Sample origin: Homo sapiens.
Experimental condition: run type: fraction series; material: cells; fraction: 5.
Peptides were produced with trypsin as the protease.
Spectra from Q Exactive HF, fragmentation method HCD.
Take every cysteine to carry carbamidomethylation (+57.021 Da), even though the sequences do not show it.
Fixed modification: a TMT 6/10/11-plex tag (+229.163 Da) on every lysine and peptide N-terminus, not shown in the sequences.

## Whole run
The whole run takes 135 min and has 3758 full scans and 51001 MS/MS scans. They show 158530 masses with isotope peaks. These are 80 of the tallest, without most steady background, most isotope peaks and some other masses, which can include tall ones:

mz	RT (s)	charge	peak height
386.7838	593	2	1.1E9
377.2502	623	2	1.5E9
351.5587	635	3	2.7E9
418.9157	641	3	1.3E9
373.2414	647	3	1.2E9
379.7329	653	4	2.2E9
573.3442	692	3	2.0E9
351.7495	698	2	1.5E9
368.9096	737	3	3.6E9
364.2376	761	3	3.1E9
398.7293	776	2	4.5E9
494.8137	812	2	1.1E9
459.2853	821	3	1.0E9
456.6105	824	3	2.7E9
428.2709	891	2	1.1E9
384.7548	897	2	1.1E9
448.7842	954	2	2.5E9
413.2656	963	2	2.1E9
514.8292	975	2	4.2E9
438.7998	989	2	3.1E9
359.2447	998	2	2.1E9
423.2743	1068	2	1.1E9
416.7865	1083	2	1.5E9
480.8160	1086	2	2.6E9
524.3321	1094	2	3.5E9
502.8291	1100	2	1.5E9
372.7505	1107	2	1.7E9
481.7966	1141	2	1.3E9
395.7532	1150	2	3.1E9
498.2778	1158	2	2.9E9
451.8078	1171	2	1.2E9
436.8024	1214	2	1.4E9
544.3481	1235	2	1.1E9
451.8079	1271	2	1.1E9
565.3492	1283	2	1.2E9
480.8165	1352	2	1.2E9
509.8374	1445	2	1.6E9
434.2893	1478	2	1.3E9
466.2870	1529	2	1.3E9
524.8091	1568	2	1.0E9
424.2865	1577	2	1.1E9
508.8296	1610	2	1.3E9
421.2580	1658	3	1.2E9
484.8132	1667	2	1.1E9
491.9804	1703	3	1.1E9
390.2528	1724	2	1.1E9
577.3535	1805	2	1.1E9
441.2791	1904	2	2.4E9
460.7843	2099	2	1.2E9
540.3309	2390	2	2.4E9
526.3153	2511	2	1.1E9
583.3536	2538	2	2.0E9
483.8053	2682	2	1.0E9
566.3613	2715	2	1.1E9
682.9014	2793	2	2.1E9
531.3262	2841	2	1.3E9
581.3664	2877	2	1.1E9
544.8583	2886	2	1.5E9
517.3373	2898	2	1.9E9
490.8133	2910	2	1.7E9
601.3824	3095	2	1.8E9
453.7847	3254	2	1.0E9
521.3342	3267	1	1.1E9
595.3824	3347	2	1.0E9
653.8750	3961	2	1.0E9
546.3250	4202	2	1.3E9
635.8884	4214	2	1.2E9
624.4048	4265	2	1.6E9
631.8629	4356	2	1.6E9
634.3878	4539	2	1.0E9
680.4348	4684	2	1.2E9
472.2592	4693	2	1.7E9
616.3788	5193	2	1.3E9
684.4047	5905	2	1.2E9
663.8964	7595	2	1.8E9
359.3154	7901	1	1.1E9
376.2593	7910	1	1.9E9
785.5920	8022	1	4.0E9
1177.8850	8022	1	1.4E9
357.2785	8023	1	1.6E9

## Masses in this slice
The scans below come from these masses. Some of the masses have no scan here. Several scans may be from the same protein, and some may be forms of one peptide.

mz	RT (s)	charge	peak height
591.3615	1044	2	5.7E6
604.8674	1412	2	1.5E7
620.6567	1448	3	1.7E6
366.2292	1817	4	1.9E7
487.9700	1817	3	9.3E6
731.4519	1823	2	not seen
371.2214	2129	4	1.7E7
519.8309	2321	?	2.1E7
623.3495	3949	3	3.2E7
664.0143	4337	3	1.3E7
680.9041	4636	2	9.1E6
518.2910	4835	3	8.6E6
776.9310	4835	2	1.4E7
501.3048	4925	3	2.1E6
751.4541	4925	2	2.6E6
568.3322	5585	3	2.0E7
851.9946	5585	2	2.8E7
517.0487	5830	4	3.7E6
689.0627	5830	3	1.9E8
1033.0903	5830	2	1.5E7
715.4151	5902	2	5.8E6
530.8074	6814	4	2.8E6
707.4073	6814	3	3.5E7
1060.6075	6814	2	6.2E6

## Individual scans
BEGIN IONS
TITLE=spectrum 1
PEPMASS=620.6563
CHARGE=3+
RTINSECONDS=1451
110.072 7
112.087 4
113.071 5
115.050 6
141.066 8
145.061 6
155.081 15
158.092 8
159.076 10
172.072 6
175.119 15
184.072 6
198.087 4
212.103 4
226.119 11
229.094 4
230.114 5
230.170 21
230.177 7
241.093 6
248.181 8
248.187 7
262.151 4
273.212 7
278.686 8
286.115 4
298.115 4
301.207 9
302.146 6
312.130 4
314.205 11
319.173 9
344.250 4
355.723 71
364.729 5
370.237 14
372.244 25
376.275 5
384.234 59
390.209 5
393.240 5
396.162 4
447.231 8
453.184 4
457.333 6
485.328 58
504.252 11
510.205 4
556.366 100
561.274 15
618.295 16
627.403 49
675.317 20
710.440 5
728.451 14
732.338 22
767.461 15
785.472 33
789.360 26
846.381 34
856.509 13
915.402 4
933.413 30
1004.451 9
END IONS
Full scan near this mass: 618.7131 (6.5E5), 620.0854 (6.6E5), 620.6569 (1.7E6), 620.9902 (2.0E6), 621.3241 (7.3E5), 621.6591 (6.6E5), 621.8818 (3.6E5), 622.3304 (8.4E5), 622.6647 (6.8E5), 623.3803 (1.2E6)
Match: AALAATGAASGGGGGGGGAGSR (near certain, 99%)
Annotated peaks: {"175.119": "y1+", "262.151": "y2+", "319.173": "y3+", "390.209": "y4+", "447.231": "y5+", "504.252": "y6+", "561.274": "y7+", "618.295": "y8+", "675.317": "y9+", "732.338": "y10+", "789.360": "y11+", "846.381": "y12+", "933.413": "y13+", "1004.451": "y14+", "301.207": "b1+", "372.244": "b2+", "485.328": "b3+", "556.366": "b4+", "627.403": "b5+", "728.451": "b6+", "785.472": "b7+", "856.509": "b8+", "158.092": "y1-NH3+", "302.146": "y3-NH3+", "915.402": "y13-H2O+", "710.440": "b6-H2O+", "767.461": "b7-H2O+", "273.212": "a1+", "344.250": "a2+", "457.333": "a3+", "115.050": "int GG", "141.066": "int TG-H2O", "145.061": "int SG", "159.076": "int TG", "172.072": "int GGG", "212.103": "int ATG-H2O", "229.094": "int GGGG", "230.114": "int ATG", "112.087": "immonium R-NH3", "230.170": "intact tag"}

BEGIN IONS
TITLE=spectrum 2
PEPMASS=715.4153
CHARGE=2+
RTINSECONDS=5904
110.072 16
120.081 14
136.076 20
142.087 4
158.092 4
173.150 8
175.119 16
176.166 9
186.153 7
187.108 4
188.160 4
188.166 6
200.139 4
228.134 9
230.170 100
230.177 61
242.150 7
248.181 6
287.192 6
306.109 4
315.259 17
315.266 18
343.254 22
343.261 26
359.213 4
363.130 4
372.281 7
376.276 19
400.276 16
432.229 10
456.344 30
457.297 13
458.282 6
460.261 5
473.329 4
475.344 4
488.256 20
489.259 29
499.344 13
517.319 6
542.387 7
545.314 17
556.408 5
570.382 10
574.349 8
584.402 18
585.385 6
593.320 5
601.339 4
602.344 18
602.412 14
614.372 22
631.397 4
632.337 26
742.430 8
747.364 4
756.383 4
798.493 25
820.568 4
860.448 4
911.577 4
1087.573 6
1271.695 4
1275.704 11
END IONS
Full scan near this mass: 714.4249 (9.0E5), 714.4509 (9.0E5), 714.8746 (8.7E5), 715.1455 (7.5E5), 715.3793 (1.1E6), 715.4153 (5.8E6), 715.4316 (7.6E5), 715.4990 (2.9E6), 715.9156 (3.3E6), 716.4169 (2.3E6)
Match: INLIDLAGSER (near certain, 99%)
Annotated peaks: {"175.119": "y1+", "632.337": "y6+", "747.364": "y7+", "860.448": "y8+", "1087.573": "y10+", "343.254": "b1+", "457.297": "b2+", "570.382": "b3+", "798.493": "b5+", "911.577": "b6+", "158.092": "y1-NH3+", "315.259": "a1+", "542.387": "a3+", "230.170": "intact tag"}

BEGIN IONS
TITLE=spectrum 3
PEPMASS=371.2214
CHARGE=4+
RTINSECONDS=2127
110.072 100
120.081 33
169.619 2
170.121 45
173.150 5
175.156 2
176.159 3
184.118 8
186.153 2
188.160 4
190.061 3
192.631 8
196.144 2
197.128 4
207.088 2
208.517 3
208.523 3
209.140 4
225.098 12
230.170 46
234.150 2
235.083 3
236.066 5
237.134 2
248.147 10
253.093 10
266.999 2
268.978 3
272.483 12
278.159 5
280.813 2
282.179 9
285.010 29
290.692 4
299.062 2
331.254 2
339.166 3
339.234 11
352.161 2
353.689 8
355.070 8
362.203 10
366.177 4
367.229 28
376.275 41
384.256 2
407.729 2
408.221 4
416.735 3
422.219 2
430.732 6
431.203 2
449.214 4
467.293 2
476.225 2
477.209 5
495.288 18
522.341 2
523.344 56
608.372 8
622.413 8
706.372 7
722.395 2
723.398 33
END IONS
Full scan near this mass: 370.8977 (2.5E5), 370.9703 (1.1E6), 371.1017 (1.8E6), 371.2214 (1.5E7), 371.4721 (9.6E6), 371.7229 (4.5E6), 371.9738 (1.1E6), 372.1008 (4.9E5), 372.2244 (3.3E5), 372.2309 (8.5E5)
Match: HQLDHVFK (near certain, 99%)
Annotated peaks: {"376.275": "y1+", "523.344": "y2+", "622.413": "y3+", "367.229": "b1+", "184.118": "b1++", "495.288": "b2+", "248.147": "b2++", "608.372": "b3+", "723.398": "b4+", "362.203": "b4++", "430.732": "b5++", "706.372": "b4-NH3+", "353.689": "b4-NH3++", "422.219": "b5-NH3++", "339.234": "a1+", "467.293": "a2+", "209.140": "int HV-CO", "225.098": "int DH-CO", "237.134": "int HV", "253.093": "int DH", "352.161": "int DHV", "366.177": "int LDH", "110.072": "immonium H", "120.081": "immonium F", "230.170": "intact tag"}

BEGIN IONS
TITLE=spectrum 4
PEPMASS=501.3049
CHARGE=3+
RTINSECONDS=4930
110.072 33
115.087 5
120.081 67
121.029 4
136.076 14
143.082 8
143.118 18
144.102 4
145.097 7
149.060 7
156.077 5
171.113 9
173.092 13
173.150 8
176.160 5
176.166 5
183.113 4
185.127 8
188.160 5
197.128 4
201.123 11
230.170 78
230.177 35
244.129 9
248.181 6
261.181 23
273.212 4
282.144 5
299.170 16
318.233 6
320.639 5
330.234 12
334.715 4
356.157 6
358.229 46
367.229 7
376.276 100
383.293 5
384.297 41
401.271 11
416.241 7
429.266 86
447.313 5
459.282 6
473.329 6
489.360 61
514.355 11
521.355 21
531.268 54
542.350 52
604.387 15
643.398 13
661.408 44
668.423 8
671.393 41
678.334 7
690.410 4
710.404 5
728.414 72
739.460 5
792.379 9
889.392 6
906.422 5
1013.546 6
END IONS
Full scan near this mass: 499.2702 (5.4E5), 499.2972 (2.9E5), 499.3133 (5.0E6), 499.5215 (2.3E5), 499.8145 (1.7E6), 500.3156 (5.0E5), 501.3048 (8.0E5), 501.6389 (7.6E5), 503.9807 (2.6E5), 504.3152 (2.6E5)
Match: QALEGLGDLK (near certain, 99%)
Annotated peaks: {"376.276": "y1+", "489.360": "y2+", "604.387": "y3+", "661.408": "y4+", "358.229": "b1+", "429.266": "b2+", "542.350": "b3+", "671.393": "b4+", "728.414": "b5+", "1013.546": "b8+", "643.398": "y4-H2O+", "710.404": "b5-H2O+", "330.234": "a1+", "401.271": "a2+", "514.355": "a3+", "143.118": "int GL-CO", "171.113": "int GL", "185.127": "int AL", "230.170": "intact tag"}

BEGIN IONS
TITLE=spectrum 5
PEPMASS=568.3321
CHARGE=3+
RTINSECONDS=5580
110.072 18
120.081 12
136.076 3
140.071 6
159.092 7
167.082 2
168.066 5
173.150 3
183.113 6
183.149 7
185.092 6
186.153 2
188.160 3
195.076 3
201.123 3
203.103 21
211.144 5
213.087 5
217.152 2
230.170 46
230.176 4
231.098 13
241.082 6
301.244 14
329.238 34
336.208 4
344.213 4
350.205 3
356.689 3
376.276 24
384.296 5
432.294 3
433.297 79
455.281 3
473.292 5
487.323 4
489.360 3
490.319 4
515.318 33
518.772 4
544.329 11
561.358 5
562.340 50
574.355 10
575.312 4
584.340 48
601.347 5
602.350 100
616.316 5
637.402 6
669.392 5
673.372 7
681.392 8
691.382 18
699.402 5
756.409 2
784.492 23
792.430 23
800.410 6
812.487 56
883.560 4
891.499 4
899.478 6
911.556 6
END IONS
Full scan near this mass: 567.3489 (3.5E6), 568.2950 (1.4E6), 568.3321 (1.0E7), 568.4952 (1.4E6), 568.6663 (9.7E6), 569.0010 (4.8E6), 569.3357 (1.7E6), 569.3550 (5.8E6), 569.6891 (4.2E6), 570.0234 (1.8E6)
Match: VWSPLVTEEGK (near certain, 99%)
Annotated peaks: {"376.276": "y1+", "433.297": "y2+", "217.152": "y2++", "562.340": "y3+", "691.382": "y4+", "792.430": "y5+", "891.499": "y6+", "329.238": "b1+", "515.318": "b2+", "602.350": "b3+", "699.402": "b4+", "812.487": "b5+", "911.556": "b6+", "544.329": "y3-H2O+", "673.372": "y4-H2O+", "584.340": "b3-H2O+", "681.392": "b4-H2O+", "301.244": "a1+", "487.323": "a2+", "574.355": "a3+", "784.492": "a5+", "883.560": "a6+", "167.082": "int SP-H2O", "183.113": "int VT-H2O", "183.149": "int PL-CO", "185.092": "int SP", "201.123": "int VT", "203.103": "int TE-CO", "211.144": "int PL", "213.087": "int TE-H2O", "231.098": "int TE", "159.092": "immonium W", "230.170": "intact tag"}

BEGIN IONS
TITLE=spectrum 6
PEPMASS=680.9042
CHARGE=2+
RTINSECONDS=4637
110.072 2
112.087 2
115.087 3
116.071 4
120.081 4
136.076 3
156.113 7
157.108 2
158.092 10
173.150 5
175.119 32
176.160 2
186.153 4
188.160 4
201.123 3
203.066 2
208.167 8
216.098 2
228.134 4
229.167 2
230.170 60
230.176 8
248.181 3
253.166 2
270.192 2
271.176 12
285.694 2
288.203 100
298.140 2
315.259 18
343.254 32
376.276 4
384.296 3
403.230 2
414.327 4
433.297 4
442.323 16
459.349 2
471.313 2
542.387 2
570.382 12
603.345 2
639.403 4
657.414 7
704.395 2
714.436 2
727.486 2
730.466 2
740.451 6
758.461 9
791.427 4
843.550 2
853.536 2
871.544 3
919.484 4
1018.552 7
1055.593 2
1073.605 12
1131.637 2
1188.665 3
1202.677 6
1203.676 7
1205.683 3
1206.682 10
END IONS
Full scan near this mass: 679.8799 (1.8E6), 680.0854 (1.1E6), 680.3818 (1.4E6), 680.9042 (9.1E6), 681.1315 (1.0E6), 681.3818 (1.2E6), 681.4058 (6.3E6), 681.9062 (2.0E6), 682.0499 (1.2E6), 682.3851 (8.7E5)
Match: LVQSTLSDLR (near certain, 99%)
Annotated peaks: {"175.119": "y1+", "288.203": "y2+", "403.230": "y3+", "603.345": "y5+", "704.395": "y6+", "791.427": "y7+", "919.484": "y8+", "1018.552": "y9+", "343.254": "b1+", "442.323": "b2+", "570.382": "b3+", "657.414": "b4+", "758.461": "b5+", "871.544": "b6+", "1073.605": "b8+", "157.108": "y1-H2O+", "158.092": "y1-NH3+", "270.192": "y2-H2O+", "271.176": "y2-NH3+", "639.403": "b4-H2O+", "740.451": "b5-H2O+", "853.536": "b6-H2O+", "1055.593": "b8-H2O+", "315.259": "a1+", "414.327": "a2+", "542.387": "a3+", "730.466": "a5+", "843.550": "a6+", "201.123": "int LS", "203.066": "int SD", "216.098": "int QS", "228.134": "int VQ", "112.087": "immonium R-NH3", "230.170": "intact tag"}

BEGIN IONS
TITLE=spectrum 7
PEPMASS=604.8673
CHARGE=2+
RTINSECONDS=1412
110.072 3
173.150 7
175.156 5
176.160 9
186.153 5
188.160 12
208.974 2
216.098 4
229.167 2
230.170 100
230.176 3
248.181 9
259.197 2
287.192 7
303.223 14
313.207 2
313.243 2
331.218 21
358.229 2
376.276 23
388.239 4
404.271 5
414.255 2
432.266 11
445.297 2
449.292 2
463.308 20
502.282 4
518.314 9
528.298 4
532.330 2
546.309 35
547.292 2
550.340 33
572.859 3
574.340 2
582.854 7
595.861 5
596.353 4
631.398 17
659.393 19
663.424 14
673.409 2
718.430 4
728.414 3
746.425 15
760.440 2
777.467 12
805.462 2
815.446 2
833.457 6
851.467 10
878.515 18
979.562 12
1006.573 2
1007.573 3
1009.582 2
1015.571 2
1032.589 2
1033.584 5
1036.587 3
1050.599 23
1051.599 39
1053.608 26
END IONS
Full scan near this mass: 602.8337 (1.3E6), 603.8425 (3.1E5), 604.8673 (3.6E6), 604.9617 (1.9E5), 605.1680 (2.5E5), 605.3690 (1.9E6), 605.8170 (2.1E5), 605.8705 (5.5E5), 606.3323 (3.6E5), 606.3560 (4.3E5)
Match: TTNLSSK (near certain, 99%)
Annotated peaks: {"376.276": "y1+", "463.308": "y2+", "550.340": "y3+", "663.424": "y4+", "777.467": "y5+", "878.515": "y6+", "331.218": "b1+", "432.266": "b2+", "546.309": "b3+", "659.393": "b4+", "746.425": "b5+", "833.457": "b6+", "445.297": "y2-H2O+", "532.330": "y3-H2O+", "760.440": "y5-NH3+", "414.255": "b2-H2O+", "528.298": "b3-H2O+", "728.414": "b5-H2O+", "815.446": "b6-H2O+", "303.223": "a1+", "404.271": "a2+", "518.314": "a3+", "631.398": "a4+", "718.430": "a5+", "805.462": "a6+", "595.861": "parent-H2O++", "596.353": "parent-NH3++", "216.098": "int TN", "230.170": "intact tag"}

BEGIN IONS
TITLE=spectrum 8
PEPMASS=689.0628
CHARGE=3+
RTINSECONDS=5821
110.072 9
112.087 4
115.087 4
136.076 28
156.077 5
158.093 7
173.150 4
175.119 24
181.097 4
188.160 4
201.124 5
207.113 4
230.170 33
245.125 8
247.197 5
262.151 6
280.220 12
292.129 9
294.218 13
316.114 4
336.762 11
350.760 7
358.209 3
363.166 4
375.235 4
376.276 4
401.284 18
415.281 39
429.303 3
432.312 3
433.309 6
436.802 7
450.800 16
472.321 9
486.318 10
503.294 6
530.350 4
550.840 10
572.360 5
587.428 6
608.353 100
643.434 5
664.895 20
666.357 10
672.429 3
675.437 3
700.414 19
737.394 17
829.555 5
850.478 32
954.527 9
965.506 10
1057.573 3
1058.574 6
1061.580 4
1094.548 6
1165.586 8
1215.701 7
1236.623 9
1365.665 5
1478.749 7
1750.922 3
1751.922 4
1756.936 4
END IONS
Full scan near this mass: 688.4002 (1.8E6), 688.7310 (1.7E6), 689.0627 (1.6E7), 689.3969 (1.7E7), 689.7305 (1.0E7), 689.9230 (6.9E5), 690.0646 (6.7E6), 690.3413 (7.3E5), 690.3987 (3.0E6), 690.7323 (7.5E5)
Match: KLEAAEDIAYQLSR (near certain, 99%)
Annotated peaks: {"175.119": "y1+", "262.151": "y2+", "375.235": "y3+", "503.294": "y4+", "666.357": "y5+", "737.394": "y6+", "850.478": "y7+", "965.506": "y8+", "1094.548": "y9+", "1165.586": "y10+", "1236.623": "y11+", "1365.665": "y12+", "1478.749": "y13+", "587.428": "b1+", "294.218": "b1++", "350.760": "b2++", "829.555": "b3+", "415.281": "b3++", "450.800": "b4++", "486.318": "b5++", "550.840": "b6++", "1215.701": "b7+", "608.353": "b7++", "664.895": "b8++", "700.414": "b9++", "158.093": "y1-NH3+", "245.125": "y2-NH3+", "358.209": "y3-NH3+", "201.124": "int LS", "292.129": "int YQ", "316.114": "int AED", "363.166": "int AYQ", "112.087": "immonium R-NH3", "136.076": "immonium Y", "230.170": "intact tag"}

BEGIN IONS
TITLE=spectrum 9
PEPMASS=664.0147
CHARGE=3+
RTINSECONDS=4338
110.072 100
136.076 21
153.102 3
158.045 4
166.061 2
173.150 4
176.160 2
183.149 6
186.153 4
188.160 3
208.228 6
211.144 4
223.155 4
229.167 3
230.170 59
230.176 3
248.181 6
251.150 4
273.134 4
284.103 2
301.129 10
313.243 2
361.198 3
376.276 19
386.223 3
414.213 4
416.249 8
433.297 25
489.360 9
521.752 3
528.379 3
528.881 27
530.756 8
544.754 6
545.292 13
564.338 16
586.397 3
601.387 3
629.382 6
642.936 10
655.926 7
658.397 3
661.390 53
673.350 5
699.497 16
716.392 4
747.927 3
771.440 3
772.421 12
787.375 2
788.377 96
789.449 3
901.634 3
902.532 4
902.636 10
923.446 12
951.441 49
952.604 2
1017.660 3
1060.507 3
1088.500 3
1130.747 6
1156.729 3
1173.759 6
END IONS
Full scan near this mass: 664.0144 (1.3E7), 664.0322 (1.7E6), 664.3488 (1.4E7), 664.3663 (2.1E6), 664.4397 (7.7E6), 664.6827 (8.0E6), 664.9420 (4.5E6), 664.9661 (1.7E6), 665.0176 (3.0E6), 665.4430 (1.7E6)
Match: WEQDYHLQPMGK (near certain, 99%)
Annotated peaks: {"376.276": "y1+", "433.297": "y2+", "564.338": "y3+", "661.390": "y4+", "789.449": "y5+", "902.532": "y6+", "416.249": "b1+", "545.292": "b2+", "673.350": "b3+", "788.377": "b4+", "951.441": "b5+", "1088.500": "b6+", "544.754": "b6++", "772.421": "y5-NH3+", "923.446": "a5+", "1060.507": "a6+", "223.155": "int HL-CO", "251.150": "int HL", "273.134": "int YH-CO", "301.129": "int YH", "414.213": "int YHL", "110.072": "immonium H", "136.076": "immonium Y", "230.170": "intact tag"}

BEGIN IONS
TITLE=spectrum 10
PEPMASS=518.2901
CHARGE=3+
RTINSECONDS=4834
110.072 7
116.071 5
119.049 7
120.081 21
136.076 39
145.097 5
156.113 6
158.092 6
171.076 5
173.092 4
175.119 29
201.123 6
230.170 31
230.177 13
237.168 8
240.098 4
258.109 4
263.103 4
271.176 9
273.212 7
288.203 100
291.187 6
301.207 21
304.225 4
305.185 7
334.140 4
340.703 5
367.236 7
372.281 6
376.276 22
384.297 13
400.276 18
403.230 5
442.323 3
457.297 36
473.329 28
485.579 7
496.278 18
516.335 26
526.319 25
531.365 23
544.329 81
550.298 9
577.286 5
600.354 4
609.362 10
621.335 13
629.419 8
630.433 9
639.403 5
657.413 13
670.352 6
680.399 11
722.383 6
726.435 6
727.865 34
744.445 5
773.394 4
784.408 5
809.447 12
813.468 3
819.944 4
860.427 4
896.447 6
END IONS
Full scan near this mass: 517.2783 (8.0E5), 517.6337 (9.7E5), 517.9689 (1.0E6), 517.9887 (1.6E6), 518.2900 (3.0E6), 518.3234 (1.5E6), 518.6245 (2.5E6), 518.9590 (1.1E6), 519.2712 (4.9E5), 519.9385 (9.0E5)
Match: AVGSISSTAFDIR (near certain, 99%)
Annotated peaks: {"175.119": "y1+", "288.203": "y2+", "403.230": "y3+", "550.298": "y4+", "621.335": "y5+", "722.383": "y6+", "896.447": "y8+", "301.207": "b1+", "400.276": "b2+", "457.297": "b3+", "544.329": "b4+", "657.413": "b5+", "744.445": "b6+", "158.092": "y1-NH3+", "271.176": "y2-NH3+", "526.319": "b4-H2O+", "639.403": "b5-H2O+", "726.435": "b6-H2O+", "813.468": "b7-H2O+", "273.212": "a1+", "372.281": "a2+", "516.335": "a4+", "629.419": "a5+", "145.097": "int TA-CO", "173.092": "int TA", "201.123": "int SI", "263.103": "int FD", "334.140": "int AFD", "120.081": "immonium F", "230.170": "intact tag"}

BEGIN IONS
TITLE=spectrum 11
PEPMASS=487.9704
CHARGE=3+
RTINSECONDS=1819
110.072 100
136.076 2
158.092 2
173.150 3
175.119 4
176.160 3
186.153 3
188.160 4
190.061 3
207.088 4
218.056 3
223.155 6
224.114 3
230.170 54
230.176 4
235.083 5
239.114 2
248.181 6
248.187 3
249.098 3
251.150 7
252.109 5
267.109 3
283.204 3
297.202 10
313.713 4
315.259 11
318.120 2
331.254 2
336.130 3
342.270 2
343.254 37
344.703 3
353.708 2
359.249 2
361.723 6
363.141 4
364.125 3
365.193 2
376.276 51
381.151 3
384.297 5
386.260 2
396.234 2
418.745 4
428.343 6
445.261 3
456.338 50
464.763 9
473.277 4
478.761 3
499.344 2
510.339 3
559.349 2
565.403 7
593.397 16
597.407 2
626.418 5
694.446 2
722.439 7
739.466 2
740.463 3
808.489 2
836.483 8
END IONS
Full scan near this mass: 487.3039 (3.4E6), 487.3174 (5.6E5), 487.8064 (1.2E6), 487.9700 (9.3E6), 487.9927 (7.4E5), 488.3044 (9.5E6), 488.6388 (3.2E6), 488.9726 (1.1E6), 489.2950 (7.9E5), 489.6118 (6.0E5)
Match: LLHENHLK (near certain, 99%)
Annotated peaks: {"376.276": "y1+", "626.418": "y3+", "313.713": "y3++", "740.463": "y4+", "343.254": "b1+", "456.338": "b2+", "593.397": "b3+", "297.202": "b3++", "722.439": "b4+", "361.723": "b4++", "836.483": "b5+", "418.745": "b5++", "359.249": "y1-NH3+", "478.761": "b6-NH3++", "315.259": "a1+", "428.343": "a2+", "565.403": "a3+", "694.446": "a4+", "808.489": "a5+", "223.155": "int LH-CO", "224.114": "int NH-CO", "239.114": "int HE-CO", "249.098": "int HE-H2O", "251.150": "int LH", "252.109": "int NH", "267.109": "int HE", "363.141": "int HEN-H2O", "365.193": "int NHL", "381.151": "int HEN", "110.072": "immonium H", "230.170": "intact tag"}

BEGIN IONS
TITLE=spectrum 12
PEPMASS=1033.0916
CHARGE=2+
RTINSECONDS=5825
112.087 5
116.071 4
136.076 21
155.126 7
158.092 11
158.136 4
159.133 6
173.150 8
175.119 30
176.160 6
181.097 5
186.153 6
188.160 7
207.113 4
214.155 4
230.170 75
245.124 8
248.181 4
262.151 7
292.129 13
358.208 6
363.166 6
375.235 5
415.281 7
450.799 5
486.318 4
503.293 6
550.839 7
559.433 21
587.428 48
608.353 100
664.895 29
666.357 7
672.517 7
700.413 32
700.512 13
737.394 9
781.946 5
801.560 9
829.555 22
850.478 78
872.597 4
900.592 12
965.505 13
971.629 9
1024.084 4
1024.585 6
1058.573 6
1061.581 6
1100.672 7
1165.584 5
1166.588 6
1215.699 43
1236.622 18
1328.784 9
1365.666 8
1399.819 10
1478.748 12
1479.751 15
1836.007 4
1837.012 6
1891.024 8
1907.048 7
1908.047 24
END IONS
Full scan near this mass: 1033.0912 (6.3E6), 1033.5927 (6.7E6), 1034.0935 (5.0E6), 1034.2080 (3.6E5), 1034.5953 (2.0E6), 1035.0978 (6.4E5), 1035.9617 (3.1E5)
Same neutral mass as scan 8, in a different charge state and at about the same time. Shared peaks include that scan's y5+, y6+, y7+, y8+, y10+, y11+, y12+ and y13+.
Match: KLEAAEDIAYQLSR (near certain, 99%)
Annotated peaks: {"175.119": "y1+", "262.151": "y2+", "375.235": "y3+", "503.293": "y4+", "666.357": "y5+", "737.394": "y6+", "850.478": "y7+", "965.505": "y8+", "1165.584": "y10+", "1236.622": "y11+", "1365.666": "y12+", "1478.748": "y13+", "587.428": "b1+", "700.512": "b2+", "829.555": "b3+", "900.592": "b4+", "971.629": "b5+", "1100.672": "b6+", "1215.699": "b7+", "608.353": "b7++", "1328.784": "b8+", "664.895": "b8++", "1399.819": "b9+", "700.413": "b9++", "781.946": "b10++", "158.092": "y1-NH3+", "245.124": "y2-NH3+", "358.208": "y3-NH3+", "559.433": "a1+", "672.517": "a2+", "801.560": "a3+", "872.597": "a4+", "1024.084": "parent-H2O++", "292.129": "int YQ", "363.166": "int AYQ", "112.087": "immonium R-NH3", "136.076": "immonium Y", "230.170": "intact tag", "1024.585": "parent-H2O++ 13C", "1166.588": "y10+ 13C", "1479.751": "y13+ 13C"}

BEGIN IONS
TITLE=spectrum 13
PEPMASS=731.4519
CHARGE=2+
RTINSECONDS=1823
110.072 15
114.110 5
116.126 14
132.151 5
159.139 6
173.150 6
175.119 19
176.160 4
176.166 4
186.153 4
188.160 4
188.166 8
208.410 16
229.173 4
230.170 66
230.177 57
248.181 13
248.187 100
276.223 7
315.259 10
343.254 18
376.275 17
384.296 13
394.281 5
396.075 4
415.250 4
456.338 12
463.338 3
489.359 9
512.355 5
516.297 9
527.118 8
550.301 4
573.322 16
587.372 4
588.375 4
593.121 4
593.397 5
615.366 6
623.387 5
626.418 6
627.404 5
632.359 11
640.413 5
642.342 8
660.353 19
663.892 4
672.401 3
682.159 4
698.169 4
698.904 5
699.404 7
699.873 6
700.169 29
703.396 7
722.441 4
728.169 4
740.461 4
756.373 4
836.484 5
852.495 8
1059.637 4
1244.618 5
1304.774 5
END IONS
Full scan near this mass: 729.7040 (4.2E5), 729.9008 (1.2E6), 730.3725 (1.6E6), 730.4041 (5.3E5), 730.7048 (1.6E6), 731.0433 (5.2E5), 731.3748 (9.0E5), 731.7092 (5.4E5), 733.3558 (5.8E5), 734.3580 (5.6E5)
Same neutral mass as scan 11, in a different charge state and at about the same time. The peaks in common include that scan's b1+, b2+, b3+, b4+, b5+, y1+, y3+ and y4+.
Match: LLHENHLK (near certain, 99%)
Annotated peaks: {"376.275": "y1+", "489.359": "y2+", "626.418": "y3+", "740.461": "y4+", "343.254": "b1+", "456.338": "b2+", "593.397": "b3+", "722.441": "b4+", "836.484": "b5+", "315.259": "a1+", "110.072": "immonium H", "230.170": "intact tag"}

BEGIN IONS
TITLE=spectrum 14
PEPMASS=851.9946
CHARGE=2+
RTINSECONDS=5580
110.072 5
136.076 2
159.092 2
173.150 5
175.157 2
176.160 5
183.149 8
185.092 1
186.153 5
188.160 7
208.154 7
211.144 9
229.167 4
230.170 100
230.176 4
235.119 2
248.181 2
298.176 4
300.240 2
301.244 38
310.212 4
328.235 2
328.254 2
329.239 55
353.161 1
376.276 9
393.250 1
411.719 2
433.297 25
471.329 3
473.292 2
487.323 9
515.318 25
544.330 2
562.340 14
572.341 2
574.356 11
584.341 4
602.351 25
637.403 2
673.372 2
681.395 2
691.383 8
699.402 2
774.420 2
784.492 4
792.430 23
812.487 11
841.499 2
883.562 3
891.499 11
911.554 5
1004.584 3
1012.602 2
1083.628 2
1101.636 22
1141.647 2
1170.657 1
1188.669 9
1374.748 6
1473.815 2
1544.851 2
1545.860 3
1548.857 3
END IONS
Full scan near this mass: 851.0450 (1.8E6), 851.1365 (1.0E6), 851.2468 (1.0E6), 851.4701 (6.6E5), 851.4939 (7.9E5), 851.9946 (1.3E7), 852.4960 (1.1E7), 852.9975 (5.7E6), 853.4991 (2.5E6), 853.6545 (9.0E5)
The same neutral mass as scan 5, in a different charge state and at about the same time. The peaks in common include scan 5's b5+, b6+, y1+, y2+, y3+, y4+, y5+ and y6+.
Match: VWSPLVTEEGK (near certain, 99%)
Annotated peaks: {"376.276": "y1+", "433.297": "y2+", "562.340": "y3+", "691.383": "y4+", "792.430": "y5+", "891.499": "y6+", "1004.584": "y7+", "1101.636": "y8+", "1188.669": "y9+", "1374.748": "y10+", "329.239": "b1+", "515.318": "b2+", "602.351": "b3+", "699.402": "b4+", "812.487": "b5+", "911.554": "b6+", "1012.602": "b7+", "1141.647": "b8+", "544.330": "y3-H2O+", "673.372": "y4-H2O+", "774.420": "y5-H2O+", "1083.628": "y8-H2O+", "1170.657": "y9-H2O+", "584.341": "b3-H2O+", "681.395": "b4-H2O+", "301.244": "a1+", "487.323": "a2+", "574.356": "a3+", "784.492": "a5+", "883.562": "a6+", "183.149": "int PL-CO", "185.092": "int SP", "211.144": "int PL", "298.176": "int SPL", "310.212": "int PLV", "159.092": "immonium W", "230.170": "intact tag"}

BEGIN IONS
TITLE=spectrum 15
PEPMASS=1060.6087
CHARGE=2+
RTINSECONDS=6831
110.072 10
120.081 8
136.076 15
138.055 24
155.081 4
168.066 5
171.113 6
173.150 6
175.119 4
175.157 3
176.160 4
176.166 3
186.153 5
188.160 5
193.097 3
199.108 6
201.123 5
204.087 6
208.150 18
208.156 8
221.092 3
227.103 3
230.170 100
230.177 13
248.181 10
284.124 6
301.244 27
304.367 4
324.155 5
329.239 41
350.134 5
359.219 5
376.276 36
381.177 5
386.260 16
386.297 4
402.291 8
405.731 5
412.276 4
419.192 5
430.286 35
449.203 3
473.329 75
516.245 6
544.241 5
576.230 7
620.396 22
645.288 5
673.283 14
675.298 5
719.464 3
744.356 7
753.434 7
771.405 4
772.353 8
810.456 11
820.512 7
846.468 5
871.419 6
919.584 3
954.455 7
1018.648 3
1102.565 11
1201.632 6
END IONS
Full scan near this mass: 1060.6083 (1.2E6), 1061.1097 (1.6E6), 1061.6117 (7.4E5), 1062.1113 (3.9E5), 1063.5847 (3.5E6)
Match: VTPPEGYEVVTVFPK (near certain, 99%)
Annotated peaks: {"376.276": "y1+", "473.329": "y2+", "620.396": "y3+", "719.464": "y4+", "820.512": "y5+", "919.584": "y6+", "1018.648": "y7+", "329.239": "b1+", "430.286": "b2+", "753.434": "b5+", "810.456": "b6+", "1102.565": "b8+", "1201.632": "b9+", "412.276": "b2-H2O+", "301.244": "a1+", "402.291": "a2+", "171.113": "int TP-CO", "193.097": "int GY-CO", "199.108": "int TP", "201.123": "int VT", "221.092": "int GY", "227.103": "int PE", "284.124": "int PEG", "324.155": "int PPE", "350.134": "int EGY", "381.177": "int PPEG", "449.203": "int GYEV", "544.241": "int PPEGY", "576.230": "int PEGYE", "673.283": "int PPEGYE", "675.298": "int PEGYEV", "120.081": "immonium F", "136.076": "immonium Y", "230.170": "intact tag"}

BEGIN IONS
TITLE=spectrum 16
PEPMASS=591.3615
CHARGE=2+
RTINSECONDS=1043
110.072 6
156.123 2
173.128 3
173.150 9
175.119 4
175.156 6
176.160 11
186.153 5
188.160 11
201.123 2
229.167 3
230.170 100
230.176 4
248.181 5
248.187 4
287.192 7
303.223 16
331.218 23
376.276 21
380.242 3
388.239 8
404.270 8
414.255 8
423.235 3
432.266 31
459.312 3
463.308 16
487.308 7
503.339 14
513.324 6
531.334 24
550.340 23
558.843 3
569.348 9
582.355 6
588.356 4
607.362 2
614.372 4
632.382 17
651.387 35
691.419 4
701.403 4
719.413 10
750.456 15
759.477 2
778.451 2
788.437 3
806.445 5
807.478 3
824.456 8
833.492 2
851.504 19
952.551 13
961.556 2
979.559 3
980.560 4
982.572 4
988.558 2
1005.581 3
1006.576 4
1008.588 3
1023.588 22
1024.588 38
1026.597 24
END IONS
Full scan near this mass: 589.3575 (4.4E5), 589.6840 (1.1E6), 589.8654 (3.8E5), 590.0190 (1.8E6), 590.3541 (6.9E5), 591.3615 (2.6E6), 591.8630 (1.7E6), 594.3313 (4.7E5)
Match: TTVTSSK (near certain, 99%)
Annotated peaks: {"376.276": "y1+", "463.308": "y2+", "550.340": "y3+", "651.387": "y4+", "750.456": "y5+", "851.504": "y6+", "331.218": "b1+", "432.266": "b2+", "531.334": "b3+", "632.382": "b4+", "719.413": "b5+", "806.445": "b6+", "833.492": "y6-H2O+", "414.255": "b2-H2O+", "513.324": "b3-H2O+", "614.372": "b4-H2O+", "701.403": "b5-H2O+", "788.437": "b6-H2O+", "303.223": "a1+", "404.270": "a2+", "503.339": "a3+", "691.419": "a5+", "778.451": "a6+", "582.355": "parent-H2O++", "173.128": "int TV-CO", "201.123": "int TV", "230.170": "intact tag"}

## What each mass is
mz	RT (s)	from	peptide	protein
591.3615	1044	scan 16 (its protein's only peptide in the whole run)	TTVTSSK	PHC3 (rests on one peptide)
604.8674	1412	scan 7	TTNLSSK	EXOC5
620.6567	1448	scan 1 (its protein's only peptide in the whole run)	AALAATGAASGGGGGGGGAGSR	CCDC85C (rests on one peptide)
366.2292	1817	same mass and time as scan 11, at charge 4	LLHENHLK	ANO6
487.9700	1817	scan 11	LLHENHLK	ANO6
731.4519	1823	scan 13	LLHENHLK	ANO6
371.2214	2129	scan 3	HQLDHVFK	CLUH
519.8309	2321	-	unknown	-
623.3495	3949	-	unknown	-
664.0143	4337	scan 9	WEQDYHLQPMGK	ANO6
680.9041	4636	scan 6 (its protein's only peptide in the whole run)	LVQSTLSDLR	SRXN1 (rests on one peptide)
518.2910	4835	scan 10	AVGSISSTAFDIR	CLUH
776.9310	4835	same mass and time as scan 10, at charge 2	AVGSISSTAFDIR	CLUH
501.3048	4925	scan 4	QALEGLGDLK	HARS1 (or a close relative)
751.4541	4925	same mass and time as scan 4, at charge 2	QALEGLGDLK	HARS1 (or a close relative)
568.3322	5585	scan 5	VWSPLVTEEGK	PDLIM1
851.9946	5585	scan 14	VWSPLVTEEGK	PDLIM1
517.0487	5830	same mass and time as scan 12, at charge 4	KLEAAEDIAYQLSR	PHB1
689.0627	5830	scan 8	KLEAAEDIAYQLSR	PHB1
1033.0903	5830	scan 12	KLEAAEDIAYQLSR	PHB1
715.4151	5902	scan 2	INLIDLAGSER	KIF14
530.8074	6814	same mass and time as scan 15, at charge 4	VTPPEGYEVVTVFPK	PDLIM1
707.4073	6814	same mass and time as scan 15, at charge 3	VTPPEGYEVVTVFPK	PDLIM1
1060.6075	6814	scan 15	VTPPEGYEVVTVFPK	PDLIM1

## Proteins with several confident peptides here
- Scans 3 and 10: 2 peptides of Clustered mitochondria protein homolog (CLUH, O75153). These scans cover residues 704-716 and 803-810 of its 1309 residues.
- Scans 5, 14 and 15: 2 peptides of PDZ and LIM domain protein 1 (PDLIM1, O00151). These scans cover residues 88-98 and 315-329 of its 329 residues.
- Scans 9, 11 and 13: 2 peptides of Anoctamin-6 (ANO6, Q4KMQ2). These scans cover residues 649-660 and 877-884 of its 910 residues.